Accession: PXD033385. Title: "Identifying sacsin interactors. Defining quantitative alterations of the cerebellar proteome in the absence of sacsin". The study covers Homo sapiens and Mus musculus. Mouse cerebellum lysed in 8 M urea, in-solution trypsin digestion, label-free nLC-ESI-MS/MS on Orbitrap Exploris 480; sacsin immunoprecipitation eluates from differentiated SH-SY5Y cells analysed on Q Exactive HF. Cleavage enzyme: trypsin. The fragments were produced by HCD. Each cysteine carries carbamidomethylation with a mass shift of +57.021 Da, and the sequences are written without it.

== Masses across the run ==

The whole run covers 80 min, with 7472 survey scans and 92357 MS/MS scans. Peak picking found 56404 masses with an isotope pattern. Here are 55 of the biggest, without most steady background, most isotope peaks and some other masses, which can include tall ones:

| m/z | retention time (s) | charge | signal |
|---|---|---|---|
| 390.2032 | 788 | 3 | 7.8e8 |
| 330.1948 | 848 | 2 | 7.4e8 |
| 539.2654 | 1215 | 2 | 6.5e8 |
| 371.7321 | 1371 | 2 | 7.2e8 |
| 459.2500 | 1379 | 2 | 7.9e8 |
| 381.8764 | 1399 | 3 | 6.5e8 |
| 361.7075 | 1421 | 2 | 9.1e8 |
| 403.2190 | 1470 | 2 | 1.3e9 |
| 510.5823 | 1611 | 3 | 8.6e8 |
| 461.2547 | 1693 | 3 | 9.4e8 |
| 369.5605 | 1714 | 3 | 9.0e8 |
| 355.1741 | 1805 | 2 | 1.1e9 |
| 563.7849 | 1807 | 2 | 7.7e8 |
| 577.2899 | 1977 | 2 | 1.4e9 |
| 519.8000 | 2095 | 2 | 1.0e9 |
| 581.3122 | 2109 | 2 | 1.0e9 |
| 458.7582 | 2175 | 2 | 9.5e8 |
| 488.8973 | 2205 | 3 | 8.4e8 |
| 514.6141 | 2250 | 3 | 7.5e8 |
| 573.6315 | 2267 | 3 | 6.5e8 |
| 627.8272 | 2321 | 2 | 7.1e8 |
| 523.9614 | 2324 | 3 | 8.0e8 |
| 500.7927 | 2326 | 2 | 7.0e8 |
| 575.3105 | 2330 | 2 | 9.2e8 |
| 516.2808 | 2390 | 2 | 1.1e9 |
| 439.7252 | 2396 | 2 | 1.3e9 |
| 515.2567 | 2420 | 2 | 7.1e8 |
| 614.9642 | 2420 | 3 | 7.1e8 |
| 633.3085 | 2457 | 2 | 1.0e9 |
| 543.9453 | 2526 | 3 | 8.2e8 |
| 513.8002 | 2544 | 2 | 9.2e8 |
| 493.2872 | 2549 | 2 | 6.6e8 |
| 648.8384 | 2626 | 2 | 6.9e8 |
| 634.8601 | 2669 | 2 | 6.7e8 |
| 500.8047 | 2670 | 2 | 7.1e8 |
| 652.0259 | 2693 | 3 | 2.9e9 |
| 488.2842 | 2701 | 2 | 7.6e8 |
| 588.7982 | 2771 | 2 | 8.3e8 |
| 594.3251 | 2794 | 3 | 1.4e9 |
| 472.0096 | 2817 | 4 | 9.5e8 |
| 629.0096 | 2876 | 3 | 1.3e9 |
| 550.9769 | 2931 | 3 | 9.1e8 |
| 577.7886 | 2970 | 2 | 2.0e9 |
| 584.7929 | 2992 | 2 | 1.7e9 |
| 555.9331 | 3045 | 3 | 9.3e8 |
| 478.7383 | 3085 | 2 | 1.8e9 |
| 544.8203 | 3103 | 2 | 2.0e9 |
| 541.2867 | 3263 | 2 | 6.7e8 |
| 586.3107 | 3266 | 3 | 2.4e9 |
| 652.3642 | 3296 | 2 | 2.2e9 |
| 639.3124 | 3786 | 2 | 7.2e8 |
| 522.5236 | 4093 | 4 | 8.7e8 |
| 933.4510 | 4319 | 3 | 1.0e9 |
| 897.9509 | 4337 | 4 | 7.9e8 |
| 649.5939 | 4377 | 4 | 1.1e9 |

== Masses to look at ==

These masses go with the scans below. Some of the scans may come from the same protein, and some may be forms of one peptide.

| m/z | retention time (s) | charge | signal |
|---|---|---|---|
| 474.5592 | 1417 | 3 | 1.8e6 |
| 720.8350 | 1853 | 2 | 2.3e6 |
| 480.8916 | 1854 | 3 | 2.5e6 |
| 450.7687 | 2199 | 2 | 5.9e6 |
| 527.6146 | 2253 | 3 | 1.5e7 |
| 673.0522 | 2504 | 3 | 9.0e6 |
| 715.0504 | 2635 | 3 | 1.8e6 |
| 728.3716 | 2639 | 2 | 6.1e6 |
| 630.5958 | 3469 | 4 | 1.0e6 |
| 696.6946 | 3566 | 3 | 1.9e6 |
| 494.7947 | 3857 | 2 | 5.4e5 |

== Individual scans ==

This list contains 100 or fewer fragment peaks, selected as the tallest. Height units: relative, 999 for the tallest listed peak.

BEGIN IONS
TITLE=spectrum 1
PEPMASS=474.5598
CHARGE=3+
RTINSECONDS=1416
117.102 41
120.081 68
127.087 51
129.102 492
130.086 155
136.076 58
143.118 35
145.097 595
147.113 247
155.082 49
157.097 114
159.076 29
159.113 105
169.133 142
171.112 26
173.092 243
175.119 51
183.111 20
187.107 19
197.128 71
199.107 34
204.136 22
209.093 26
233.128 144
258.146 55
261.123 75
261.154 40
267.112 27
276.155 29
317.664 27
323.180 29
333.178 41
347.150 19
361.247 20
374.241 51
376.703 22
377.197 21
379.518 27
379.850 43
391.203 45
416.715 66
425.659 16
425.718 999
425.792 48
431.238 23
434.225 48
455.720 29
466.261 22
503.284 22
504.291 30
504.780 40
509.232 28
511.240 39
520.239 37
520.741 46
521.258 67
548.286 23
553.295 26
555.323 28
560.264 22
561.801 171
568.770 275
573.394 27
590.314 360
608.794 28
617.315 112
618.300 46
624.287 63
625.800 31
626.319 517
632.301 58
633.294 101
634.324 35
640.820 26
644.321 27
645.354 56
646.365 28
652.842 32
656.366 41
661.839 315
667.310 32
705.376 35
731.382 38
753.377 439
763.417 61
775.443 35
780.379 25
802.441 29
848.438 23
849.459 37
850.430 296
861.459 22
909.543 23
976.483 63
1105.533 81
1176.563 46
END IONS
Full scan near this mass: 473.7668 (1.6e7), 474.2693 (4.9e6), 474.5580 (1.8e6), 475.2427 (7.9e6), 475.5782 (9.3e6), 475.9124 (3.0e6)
Ion assignments: 120.081 (imm F) | 129.102 (a2) | 157.097 (b2) | 175.119 (y1) | 258.146 (a3) | 317.664 (y5++) | 379.518 (y9+++) | 391.203 (y6++) | 455.720 (y7++) | 511.240 (y8-H2O++) | 520.239 (y8++) | 520.741 (y8++ M+1) | 560.264 (y9-NH3++) | 568.770 (y9++) | 624.287 (b11++) | 633.294 (y10++) | 634.324 (y5)
Interpretation: GVEPEEFDRTSR - almost certain, 99%
Source protein: PHD finger protein 24 (Phf24, Q80TL4)
Likely co-fragmented peptide: VPYSELGGK, charge 2, m/z 475.25; its peaks: 147.113 (y1) | 197.128 (b2) | 204.136 (y2) | 261.154 (y3) | 374.241 (y4) | 503.284 (y5) | 590.314 (y6) | 753.377 (y7) | 850.430 (y8)

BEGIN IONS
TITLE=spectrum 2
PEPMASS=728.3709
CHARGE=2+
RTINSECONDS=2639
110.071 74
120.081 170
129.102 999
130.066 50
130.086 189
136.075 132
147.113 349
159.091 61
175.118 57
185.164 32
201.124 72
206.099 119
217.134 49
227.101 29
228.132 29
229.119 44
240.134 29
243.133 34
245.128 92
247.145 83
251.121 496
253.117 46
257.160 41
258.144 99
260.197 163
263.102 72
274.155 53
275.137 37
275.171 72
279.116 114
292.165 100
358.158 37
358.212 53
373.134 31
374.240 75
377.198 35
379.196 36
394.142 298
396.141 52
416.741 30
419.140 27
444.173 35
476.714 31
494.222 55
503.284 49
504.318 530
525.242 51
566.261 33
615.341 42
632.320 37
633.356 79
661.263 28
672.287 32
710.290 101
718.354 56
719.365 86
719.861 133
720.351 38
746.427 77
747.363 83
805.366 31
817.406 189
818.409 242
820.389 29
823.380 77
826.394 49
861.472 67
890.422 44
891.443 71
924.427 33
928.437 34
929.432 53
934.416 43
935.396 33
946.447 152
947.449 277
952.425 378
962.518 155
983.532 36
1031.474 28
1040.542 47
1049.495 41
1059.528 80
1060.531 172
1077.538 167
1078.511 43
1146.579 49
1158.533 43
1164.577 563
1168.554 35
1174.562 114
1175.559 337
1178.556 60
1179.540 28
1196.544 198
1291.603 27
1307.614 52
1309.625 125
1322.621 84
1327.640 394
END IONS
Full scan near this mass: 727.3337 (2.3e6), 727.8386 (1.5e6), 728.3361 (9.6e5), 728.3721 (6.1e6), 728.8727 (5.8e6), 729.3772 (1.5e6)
Ion assignments: 120.081 (imm F) | 129.102 (y1-H2O) | 130.086 (y1-NH3) | 136.075 (imm Y) | 147.113 (y1) | 201.124 (DI-CO internal) | 217.134 (PF-CO internal) | 227.101 (EP internal) | 229.119 (DI internal) | 243.133 (IE internal) | 245.128 (PF internal) | 260.197 (y2) | 274.155 (b2-H2O) | 275.137 (b2-NH3) | 292.165 (b2) | 358.158 (DIE internal) | 358.212 (PFL internal) | 379.196 (b3) | 419.140 (SDTD internal) | 476.714 (b8++) | 494.222 (b4) | 504.318 (y4) | 525.242 (b9++) | 633.356 (y5) | 719.365 (prec-H2O++) | 719.861 (prec-NH3++) | 805.366 (b7-H2O) | 823.380 (b7) | 861.472 (y7) | 924.427 (a8) | 934.416 (b8-H2O) | 935.396 (b8-NH3) | 952.425 (b8) | 962.518 (y8) | 1031.474 (b9-H2O) | 1059.528 (y9-H2O) | 1077.538 (y9) | 1164.577 (y10) | 1168.554 (a10) | 1196.544 (b10) | 1309.625 (b11) | 1327.640 (y11)
Interpretation: KYSDTDIEPFLK - almost certain, 99%
Source protein: Cytoskeleton-associated protein 5 (Ckap5, A2AGT5)
Likely co-fragmented peptide: MFDLEANEEVQK, charge 2, m/z 726.84; its peaks: 275.171 (y2) | 279.116 (b2) | 374.240 (y3) | 394.142 (b3) | 503.284 (y4) | 632.320 (y5) | 817.406 (y7) | 946.447 (y8) | 1174.562 (y10)

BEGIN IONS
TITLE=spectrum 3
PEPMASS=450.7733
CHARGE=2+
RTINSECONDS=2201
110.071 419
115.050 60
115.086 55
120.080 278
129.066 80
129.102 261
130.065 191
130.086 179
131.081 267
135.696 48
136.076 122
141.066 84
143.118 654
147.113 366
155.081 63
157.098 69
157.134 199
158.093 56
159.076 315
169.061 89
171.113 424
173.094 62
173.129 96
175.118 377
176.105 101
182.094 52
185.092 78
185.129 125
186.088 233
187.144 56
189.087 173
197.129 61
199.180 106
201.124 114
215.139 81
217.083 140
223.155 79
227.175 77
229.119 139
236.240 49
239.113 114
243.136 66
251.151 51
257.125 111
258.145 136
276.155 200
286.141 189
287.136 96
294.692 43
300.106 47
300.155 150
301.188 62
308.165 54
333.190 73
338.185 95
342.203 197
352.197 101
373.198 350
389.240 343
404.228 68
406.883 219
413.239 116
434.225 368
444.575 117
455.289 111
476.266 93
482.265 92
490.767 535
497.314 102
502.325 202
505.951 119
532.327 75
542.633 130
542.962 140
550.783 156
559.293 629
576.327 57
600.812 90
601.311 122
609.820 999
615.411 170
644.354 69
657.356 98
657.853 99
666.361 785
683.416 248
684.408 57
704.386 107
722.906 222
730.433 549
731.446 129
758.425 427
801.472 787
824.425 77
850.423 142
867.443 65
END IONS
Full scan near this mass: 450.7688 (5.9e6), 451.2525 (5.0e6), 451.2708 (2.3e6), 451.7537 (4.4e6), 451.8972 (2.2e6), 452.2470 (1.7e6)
Ion assignments: 129.102 (y1-H2O) | 130.086 (y1-NH3) | 143.118 (a2) | 147.113 (y1) | 171.113 (b2) | 258.145 (a3) | 276.155 (y2) | 286.141 (b3) | 300.155 (ADL internal) | 342.203 (DLI internal) | 389.240 (y3) | 413.239 (ADLI internal) | 455.289 (DLIL internal) | 502.325 (y4) | 615.411 (y5) | 730.433 (y6) | 801.472 (y7)
Interpretation: VADLILEK - almost certain, 99%
Source protein: Syndetin (Vps50, Q8CI71)

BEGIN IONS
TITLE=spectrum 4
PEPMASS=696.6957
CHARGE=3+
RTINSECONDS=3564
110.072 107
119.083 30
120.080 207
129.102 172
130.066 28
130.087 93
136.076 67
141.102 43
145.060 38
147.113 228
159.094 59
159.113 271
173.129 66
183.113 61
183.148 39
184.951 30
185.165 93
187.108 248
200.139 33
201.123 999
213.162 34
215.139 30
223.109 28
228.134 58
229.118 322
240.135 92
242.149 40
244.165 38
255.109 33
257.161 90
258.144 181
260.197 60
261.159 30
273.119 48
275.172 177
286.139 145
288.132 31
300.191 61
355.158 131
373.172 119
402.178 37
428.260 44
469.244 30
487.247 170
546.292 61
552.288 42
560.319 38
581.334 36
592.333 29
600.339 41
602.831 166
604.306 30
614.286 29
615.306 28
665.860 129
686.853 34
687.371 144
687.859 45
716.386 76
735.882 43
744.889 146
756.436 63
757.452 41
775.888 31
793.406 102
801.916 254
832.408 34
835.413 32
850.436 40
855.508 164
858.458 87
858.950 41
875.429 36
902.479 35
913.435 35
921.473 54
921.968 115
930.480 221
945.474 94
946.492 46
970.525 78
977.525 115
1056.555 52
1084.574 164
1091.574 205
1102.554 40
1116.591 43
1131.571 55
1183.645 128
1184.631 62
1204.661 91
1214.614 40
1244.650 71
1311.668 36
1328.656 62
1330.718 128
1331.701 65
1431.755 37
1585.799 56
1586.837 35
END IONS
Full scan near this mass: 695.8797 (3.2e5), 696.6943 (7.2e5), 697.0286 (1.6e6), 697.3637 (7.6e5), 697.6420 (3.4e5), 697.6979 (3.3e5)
Ion assignments: 120.080 (imm F) | 129.102 (y1-H2O) | 130.087 (y1-NH3) | 145.060 (GS internal) | 147.113 (y1) | 200.139 (LN-CO internal) | 201.123 (a2) | 228.134 (LN internal) | 229.118 (b2) | 255.109 (NGT-H2O internal) | 257.161 (y2-H2O) | 258.144 (a3) | 273.119 (NGT internal) | 275.172 (y2) | 286.139 (b3) | 355.158 (b4-H2O) | 373.172 (b4) | 428.260 (y7++) | 469.244 (y4-H2O) | 487.247 (y4) | 592.333 (y10++) | 600.339 (y5) | 665.860 (y11++) | 716.386 (y12++) | 735.882 (b14-H2O++) | 744.889 (b14++) | 756.436 (y6) | 793.406 (y14-NH3++) | 801.916 (y14++) | 855.508 (y7) | 858.458 (y15++) | 921.473 (y17-H2O++) | 921.968 (y17-NH3++) | 930.480 (y17++) | 970.525 (y8) | 1084.574 (y9) | 1183.645 (y10) | 1330.718 (y11) | 1431.755 (y12) | 1585.799 (y14-NH3)
Interpretation: DLGSLNGTFVNDVRIPDQK - almost certain, 99%
Source protein: Centrosomal protein of 170 kDa protein B (Cep170b, Q80U49)

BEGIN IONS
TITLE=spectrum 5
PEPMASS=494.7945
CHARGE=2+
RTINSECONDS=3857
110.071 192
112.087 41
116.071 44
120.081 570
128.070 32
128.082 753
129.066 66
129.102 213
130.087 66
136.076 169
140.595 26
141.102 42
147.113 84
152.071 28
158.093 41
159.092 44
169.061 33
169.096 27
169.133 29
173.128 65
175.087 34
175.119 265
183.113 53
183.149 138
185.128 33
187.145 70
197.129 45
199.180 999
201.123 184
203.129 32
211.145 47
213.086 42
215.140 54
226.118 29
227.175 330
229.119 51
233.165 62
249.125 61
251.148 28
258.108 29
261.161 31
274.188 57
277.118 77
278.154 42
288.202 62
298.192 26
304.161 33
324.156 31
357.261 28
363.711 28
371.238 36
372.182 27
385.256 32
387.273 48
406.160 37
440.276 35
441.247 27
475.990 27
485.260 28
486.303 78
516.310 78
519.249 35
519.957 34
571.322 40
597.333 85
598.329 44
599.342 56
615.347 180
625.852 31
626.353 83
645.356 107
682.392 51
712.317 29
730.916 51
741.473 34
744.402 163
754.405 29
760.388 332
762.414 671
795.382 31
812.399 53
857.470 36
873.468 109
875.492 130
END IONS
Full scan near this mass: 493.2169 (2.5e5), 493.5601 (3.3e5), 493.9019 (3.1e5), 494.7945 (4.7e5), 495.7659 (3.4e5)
Ion assignments: 112.087 (imm R-NH3) | 120.081 (imm F) | 158.093 (y1-NH3) | 175.119 (y1) | 183.149 (PL-CO internal) | 199.180 (a2) | 211.145 (PL internal) | 227.175 (b2) | 233.165 (IF-CO internal) | 249.125 (FE-CO internal) | 261.161 (IF internal) | 277.118 (FE internal) | 288.202 (y2) | 385.256 (y3) | 486.303 (y4) | 597.333 (y5-H2O) | 615.347 (y5) | 744.402 (y6-H2O) | 762.414 (y6) | 875.492 (y7)
Interpretation: IIFETPLR - almost certain, 99%
Source protein: Eukaryotic translation initiation factor 4 gamma 1 (Eif4g1, Q6NZJ6)

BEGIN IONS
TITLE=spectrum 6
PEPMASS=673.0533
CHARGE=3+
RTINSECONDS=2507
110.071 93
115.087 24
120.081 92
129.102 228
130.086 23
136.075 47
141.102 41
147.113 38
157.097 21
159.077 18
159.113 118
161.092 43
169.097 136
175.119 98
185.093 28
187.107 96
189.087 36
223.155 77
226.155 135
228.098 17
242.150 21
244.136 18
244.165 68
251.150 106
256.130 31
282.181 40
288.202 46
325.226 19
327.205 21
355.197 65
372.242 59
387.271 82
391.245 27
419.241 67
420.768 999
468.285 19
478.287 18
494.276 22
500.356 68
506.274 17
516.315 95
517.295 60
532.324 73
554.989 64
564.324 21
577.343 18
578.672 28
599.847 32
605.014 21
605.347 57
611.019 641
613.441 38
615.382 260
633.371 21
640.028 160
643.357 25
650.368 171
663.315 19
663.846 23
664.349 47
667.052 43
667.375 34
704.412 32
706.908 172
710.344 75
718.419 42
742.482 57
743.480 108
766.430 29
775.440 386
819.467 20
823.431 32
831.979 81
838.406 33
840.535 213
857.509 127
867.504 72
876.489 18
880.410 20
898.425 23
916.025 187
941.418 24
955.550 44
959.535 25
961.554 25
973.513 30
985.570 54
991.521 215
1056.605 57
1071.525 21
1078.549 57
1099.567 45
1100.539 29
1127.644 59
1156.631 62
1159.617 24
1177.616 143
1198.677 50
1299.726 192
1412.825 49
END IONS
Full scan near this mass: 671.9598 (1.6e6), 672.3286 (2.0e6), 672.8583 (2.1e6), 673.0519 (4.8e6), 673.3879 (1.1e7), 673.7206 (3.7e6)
Ion assignments: 110.071 (imm H) | 157.097 (SP-CO internal) | 159.113 (a2) | 169.097 (b2-H2O) | 175.119 (y1) | 185.093 (SP internal) | 187.107 (b2) | 223.155 (IH-CO internal) | 226.155 (PK internal) | 251.150 (IH internal) | 256.130 (SPA internal) | 282.181 (PAI internal) | 325.226 (PKV internal) | 327.205 (a4) | 355.197 (b4) | 372.242 (y6++) | 387.271 (y3) | 419.241 (PAIH internal) | 420.768 (y7++) | 468.285 (b5) | 478.287 (y8++) | 516.315 (y4) | 532.324 (PAIHI internal) | 564.324 (y10++) | 577.343 (a6) | 578.672 (y16+++) | 599.847 (y11++) | 605.347 (b6) | 611.019 (y17+++) | 615.382 (y5) | 633.371 (PAIHIT internal) | 640.028 (y18+++) | 650.368 (y12++) | 667.052 (prec-H2O+++) | 667.375 (prec-NH3+++) | 706.908 (y13++) | 718.419 (b7) | 743.480 (y6) | 766.430 (y14-H2O++) | 775.440 (y14++) | 819.467 (b8) | 831.979 (y15++) | 840.535 (y7) | 867.504 (y16++) | 916.025 (y17++) | 955.550 (y8) | 959.535 (y18++) | 961.554 (b10) | 1056.605 (y9) | 1127.644 (y10) | 1159.617 (b12-H2O) | 1177.616 (b12) | 1198.677 (y11) | 1299.726 (y12) | 1412.825 (y13)
Interpretation: VSPAIHITAATDPKVEIVR - almost certain, 99%
Source protein: Protein bassoon (Bsn, O88737)

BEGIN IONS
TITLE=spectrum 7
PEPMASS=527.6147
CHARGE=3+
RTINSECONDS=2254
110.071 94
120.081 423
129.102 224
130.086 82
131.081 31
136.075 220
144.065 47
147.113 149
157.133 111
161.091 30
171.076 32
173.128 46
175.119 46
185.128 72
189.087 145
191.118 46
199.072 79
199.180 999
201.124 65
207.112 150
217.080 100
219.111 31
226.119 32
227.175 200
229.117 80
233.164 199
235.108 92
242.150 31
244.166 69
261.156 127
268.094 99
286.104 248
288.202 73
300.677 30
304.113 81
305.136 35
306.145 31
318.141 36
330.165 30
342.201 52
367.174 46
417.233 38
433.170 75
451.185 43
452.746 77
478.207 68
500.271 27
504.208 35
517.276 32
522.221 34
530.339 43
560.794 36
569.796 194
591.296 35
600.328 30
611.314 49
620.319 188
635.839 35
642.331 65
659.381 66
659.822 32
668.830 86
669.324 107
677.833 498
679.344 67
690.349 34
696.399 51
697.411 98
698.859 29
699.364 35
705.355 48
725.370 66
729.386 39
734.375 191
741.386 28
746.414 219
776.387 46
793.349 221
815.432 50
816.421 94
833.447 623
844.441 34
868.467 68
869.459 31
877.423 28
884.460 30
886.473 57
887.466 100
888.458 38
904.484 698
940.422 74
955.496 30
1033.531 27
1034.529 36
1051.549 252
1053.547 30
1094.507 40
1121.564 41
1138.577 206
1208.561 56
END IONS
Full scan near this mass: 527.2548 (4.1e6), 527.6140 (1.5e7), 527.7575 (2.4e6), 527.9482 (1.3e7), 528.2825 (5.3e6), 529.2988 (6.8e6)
Ion assignments: 120.081 (imm F) | 129.102 (y1-H2O) | 130.086 (y1-NH3) | 131.081 (y2++) | 147.113 (y1) | 161.091 (TS-CO internal) | 171.076 (TS-H2O internal) | 189.087 (TS internal) | 191.118 (FA-CO internal) | 199.072 (DT-H2O internal) | 199.180 (a2) | 201.124 (LD-CO internal) | 207.112 (SF-CO internal) | 217.080 (DT internal) | 219.111 (FA internal) | 227.175 (b2) | 229.117 (LD internal) | 235.108 (SF internal) | 261.156 (y2) | 286.104 (DTS-H2O internal) | 304.113 (DTS internal) | 306.145 (SFA internal) | 330.165 (LDT internal) | 342.201 (b3) | 451.185 (DTSF internal) | 452.746 (y8++) | 517.276 (y9-H2O++) | 530.339 (y4) | 560.794 (y10-H2O++) | 569.796 (y10++) | 611.314 (y11-H2O++) | 620.319 (y11++) | 659.381 (y5) | 668.830 (y12-H2O++) | 669.324 (y12-NH3++) | 677.833 (y12++) | 725.370 (y13-H2O++) | 729.386 (y6-NH3) | 734.375 (y13++) | 746.414 (y6) | 815.432 (y7-H2O) | 816.421 (y7-NH3) | 833.447 (y7) | 886.473 (y8-H2O) | 904.484 (y8) | 1034.529 (y9-NH3) | 1051.549 (y9) | 1121.564 (y10-NH3) | 1138.577 (y10)
Interpretation: LLDTSFASSERLNK - almost certain, 99%
Source protein: Protein bassoon (Bsn, O88737)

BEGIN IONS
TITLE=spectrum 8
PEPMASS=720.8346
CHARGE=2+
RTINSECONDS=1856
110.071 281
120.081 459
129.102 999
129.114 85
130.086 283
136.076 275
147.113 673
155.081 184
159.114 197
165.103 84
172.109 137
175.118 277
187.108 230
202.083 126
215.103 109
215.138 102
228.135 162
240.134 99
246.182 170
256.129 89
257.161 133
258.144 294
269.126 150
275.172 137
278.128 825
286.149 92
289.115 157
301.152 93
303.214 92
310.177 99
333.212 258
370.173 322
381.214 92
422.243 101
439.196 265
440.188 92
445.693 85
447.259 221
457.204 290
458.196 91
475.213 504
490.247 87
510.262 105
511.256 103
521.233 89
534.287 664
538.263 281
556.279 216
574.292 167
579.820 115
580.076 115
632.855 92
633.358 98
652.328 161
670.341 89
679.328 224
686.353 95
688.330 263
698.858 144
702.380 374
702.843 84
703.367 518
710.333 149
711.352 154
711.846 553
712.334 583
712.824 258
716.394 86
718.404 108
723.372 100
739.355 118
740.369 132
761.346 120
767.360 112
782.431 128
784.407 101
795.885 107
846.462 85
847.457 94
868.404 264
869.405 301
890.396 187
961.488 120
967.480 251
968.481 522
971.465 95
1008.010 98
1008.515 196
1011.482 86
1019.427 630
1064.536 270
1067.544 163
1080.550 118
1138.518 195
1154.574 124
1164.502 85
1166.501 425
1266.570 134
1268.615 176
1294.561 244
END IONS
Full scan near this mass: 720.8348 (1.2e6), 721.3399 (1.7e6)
Ion assignments: 120.081 (imm F) | 129.102 (y1-H2O) | 129.114 (imm R) | 130.086 (y1-NH3) | 147.113 (y1) | 257.161 (y2-H2O) | 258.144 (y2-NH3) | 269.126 (b2-NH3) | 275.172 (y2) | 286.149 (b2) | 422.243 (y3) | 445.693 (b7++) | 712.334 (prec-NH3++) | 761.346 (b6) | 890.396 (b7) | 1019.427 (b8) | 1166.501 (b9) | 1266.570 (a10) | 1294.561 (b10)
Interpretation: ERLACMEEFQK - almost certain, 99%
Source protein: Cytoskeleton-associated protein 5 (Ckap5, A2AGT5)

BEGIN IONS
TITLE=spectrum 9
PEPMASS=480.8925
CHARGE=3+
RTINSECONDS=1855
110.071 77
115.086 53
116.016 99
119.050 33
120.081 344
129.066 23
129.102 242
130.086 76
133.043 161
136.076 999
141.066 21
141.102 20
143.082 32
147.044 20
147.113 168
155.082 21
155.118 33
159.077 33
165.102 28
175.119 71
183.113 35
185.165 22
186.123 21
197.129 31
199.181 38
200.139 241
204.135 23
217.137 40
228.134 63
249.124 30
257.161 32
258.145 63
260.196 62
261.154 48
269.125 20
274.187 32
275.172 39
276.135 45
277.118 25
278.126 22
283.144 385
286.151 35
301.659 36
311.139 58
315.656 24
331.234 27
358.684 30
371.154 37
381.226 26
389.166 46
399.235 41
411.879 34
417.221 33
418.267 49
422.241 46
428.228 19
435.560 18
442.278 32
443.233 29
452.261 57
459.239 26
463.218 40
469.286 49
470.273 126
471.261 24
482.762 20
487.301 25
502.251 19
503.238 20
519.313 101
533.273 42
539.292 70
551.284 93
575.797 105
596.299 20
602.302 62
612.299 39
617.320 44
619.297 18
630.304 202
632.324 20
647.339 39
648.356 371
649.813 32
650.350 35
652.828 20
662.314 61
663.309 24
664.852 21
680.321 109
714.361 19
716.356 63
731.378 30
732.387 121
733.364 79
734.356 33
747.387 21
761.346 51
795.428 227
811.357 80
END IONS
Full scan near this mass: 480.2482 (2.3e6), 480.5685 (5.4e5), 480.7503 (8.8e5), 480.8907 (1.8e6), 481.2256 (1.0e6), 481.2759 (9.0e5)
Same neutral mass as scan 8, in a different charge state and at about the same time. Shared peaks include that scan's b2, b6, y1, y2 and y3.
Ion assignments: 120.081 (imm F) | 129.102 (y1-H2O) | 130.086 (y1-NH3) | 133.043 (imm C(cam)) | 147.113 (y1) | 257.161 (y2-H2O) | 258.145 (y2-NH3) | 269.125 (b2-NH3) | 275.172 (y2) | 286.151 (b2) | 315.656 (b5++) | 381.226 (b3-H2O) | 399.235 (b3) | 422.241 (y3) | 442.278 (a4) | 452.261 (b4-H2O) | 470.273 (b4) | 533.273 (y4-H2O) | 551.284 (y4) | 612.299 (b5-H2O) | 630.304 (b5) | 662.314 (y5-H2O) | 680.321 (y5) | 761.346 (b6)
Interpretation: ERLACMEEFQK - almost certain, 99%
Source protein: Cytoskeleton-associated protein 5 (Ckap5, A2AGT5)
Likely co-fragmented peptide: YFETSALK, charge 2, m/z 479.75; its peaks: 260.196 (y2) | 311.139 (b2) | 331.234 (y3) | 418.267 (y4) | 519.313 (y5) | 648.356 (y6) | 795.428 (y7)

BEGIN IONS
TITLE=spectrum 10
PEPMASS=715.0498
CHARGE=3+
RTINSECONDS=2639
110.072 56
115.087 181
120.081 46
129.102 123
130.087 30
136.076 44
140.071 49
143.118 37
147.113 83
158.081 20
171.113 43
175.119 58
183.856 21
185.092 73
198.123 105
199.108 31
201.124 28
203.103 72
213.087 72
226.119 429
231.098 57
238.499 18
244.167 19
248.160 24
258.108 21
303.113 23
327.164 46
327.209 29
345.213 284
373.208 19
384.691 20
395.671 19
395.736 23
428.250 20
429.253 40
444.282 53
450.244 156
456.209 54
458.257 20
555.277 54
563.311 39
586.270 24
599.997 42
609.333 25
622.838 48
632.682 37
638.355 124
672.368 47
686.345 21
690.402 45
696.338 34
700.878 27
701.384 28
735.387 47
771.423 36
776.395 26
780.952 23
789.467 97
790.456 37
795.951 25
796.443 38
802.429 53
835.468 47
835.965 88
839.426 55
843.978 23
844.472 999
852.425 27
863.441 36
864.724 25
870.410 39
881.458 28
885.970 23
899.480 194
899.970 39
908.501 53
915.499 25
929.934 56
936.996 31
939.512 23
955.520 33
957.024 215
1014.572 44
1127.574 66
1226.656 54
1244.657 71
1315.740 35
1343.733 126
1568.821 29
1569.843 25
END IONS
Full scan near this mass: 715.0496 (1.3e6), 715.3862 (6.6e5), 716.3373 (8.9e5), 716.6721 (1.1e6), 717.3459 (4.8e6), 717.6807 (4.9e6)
Ion assignments: 129.102 (y1-H2O) | 130.087 (y1-NH3) | 147.113 (y1) | 171.113 (TP-CO internal) | 198.123 (PQ-CO internal) | 199.108 (TP internal) | 203.103 (a2) | 213.087 (b2-H2O) | 226.119 (PQ internal) | 231.098 (b2) | 248.160 (y2) | 258.108 (QE internal) | 327.164 (TPQ internal) | 345.213 (y3) | 444.282 (y4) | 450.244 (y8++) | 456.209 (b4) | 555.277 (PTQEV internal) | 622.838 (b11++) | 638.355 (y17+++) | 701.384 (y6) | 795.951 (y14++) | 802.429 (y7) | 835.468 (y15-H2O++) | 835.965 (y15-NH3++) | 844.472 (y15++) | 899.480 (y8) | 899.970 (b16++) | 908.501 (y16++) | 957.024 (y17++) | 1226.656 (b11-H2O) | 1244.657 (b11)
Interpretation: ETPQPPRLPEVPTQEVPTK - almost certain, 99%
Source protein: Centrosomal protein of 170 kDa protein B (Cep170b, Q80U49)

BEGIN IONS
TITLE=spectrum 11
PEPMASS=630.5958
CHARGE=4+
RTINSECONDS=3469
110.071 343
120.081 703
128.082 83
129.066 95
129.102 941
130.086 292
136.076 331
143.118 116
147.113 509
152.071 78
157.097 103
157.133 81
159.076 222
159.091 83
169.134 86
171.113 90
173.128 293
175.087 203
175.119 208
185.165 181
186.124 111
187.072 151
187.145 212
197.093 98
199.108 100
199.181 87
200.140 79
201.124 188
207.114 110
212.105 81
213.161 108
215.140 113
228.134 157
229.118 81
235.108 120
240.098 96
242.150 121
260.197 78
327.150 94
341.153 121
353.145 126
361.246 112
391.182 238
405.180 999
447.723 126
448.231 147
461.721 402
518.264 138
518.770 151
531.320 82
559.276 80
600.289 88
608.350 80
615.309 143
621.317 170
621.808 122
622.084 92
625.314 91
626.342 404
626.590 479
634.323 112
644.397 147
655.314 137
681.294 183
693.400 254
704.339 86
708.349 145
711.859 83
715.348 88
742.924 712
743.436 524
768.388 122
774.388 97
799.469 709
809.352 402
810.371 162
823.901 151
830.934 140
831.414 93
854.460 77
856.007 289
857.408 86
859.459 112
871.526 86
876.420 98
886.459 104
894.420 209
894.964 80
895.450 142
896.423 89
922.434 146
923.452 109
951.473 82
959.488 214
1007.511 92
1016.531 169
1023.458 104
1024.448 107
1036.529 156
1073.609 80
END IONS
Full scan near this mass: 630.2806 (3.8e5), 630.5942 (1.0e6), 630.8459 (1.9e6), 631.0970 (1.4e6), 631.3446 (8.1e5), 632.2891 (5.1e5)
Ion assignments: 110.071 (imm H) | 129.102 (y1-H2O) | 130.086 (y1-NH3) | 147.113 (y1) | 212.105 (b3++) | 260.197 (y2) | 341.153 (b5++) | 361.246 (y3) | 405.180 (b6++) | 461.721 (b7++) | 518.264 (b8++) | 518.770 (b8++ M+1) | 626.342 (prec-NH3++++) | 626.590 (prec-NH3++++ M+1) | 681.294 (b5) | 742.924 (y12++) | 774.388 (b12++) | 799.469 (y13++) | 809.352 (b6) | 830.934 (b13++) | 856.007 (y14++) | 886.459 (b14-NH3++) | 894.964 (b14++) | 922.434 (b7) | 959.488 (b15++) | 1007.511 (b16-NH3++)
Interpretation: HREEEQLLVQRELQELQTIK - almost certain, 99%
Source protein: Protein bassoon (Bsn, O88737)

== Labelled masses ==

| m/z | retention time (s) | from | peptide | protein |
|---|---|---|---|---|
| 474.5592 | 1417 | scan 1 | GVEPEEFDRTSR | Phf24 |
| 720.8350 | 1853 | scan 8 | ERLACMEEFQK | Ckap5 |
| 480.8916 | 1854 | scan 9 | ERLACMEEFQK | Ckap5 |
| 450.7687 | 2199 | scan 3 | VADLILEK | Vps50 |
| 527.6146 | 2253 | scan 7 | LLDTSFASSERLNK | Bsn |
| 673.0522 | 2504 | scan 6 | VSPAIHITAATDPKVEIVR | Bsn |
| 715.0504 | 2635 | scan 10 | ETPQPPRLPEVPTQEVPTK | Cep170b |
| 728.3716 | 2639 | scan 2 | KYSDTDIEPFLK | Ckap5 |
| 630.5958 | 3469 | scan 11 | HREEEQLLVQRELQELQTIK | Bsn |
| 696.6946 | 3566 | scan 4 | DLGSLNGTFVNDVRIPDQK | Cep170b |
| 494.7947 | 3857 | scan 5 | IIFETPLR | Eif4g1 |

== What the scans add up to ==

- Scans 2, 8 and 9: 2 peptides of Cytoskeleton-associated protein 5 (Ckap5, A2AGT5). These scans cover residues 615-625 and 1859-1870 of its 2032 residues.
- Scans 4 and 10: 2 peptides of Centrosomal protein of 170 kDa protein B (Cep170b, Q80U49). These scans cover residues 59-77 and 232-250 of its 1574 residues.
- Scans 6, 7 and 11: 3 peptides of Protein bassoon (Bsn, O88737). These scans cover residues 2412-2431, 2693-2711 and 2815-2828 of its 3942 residues.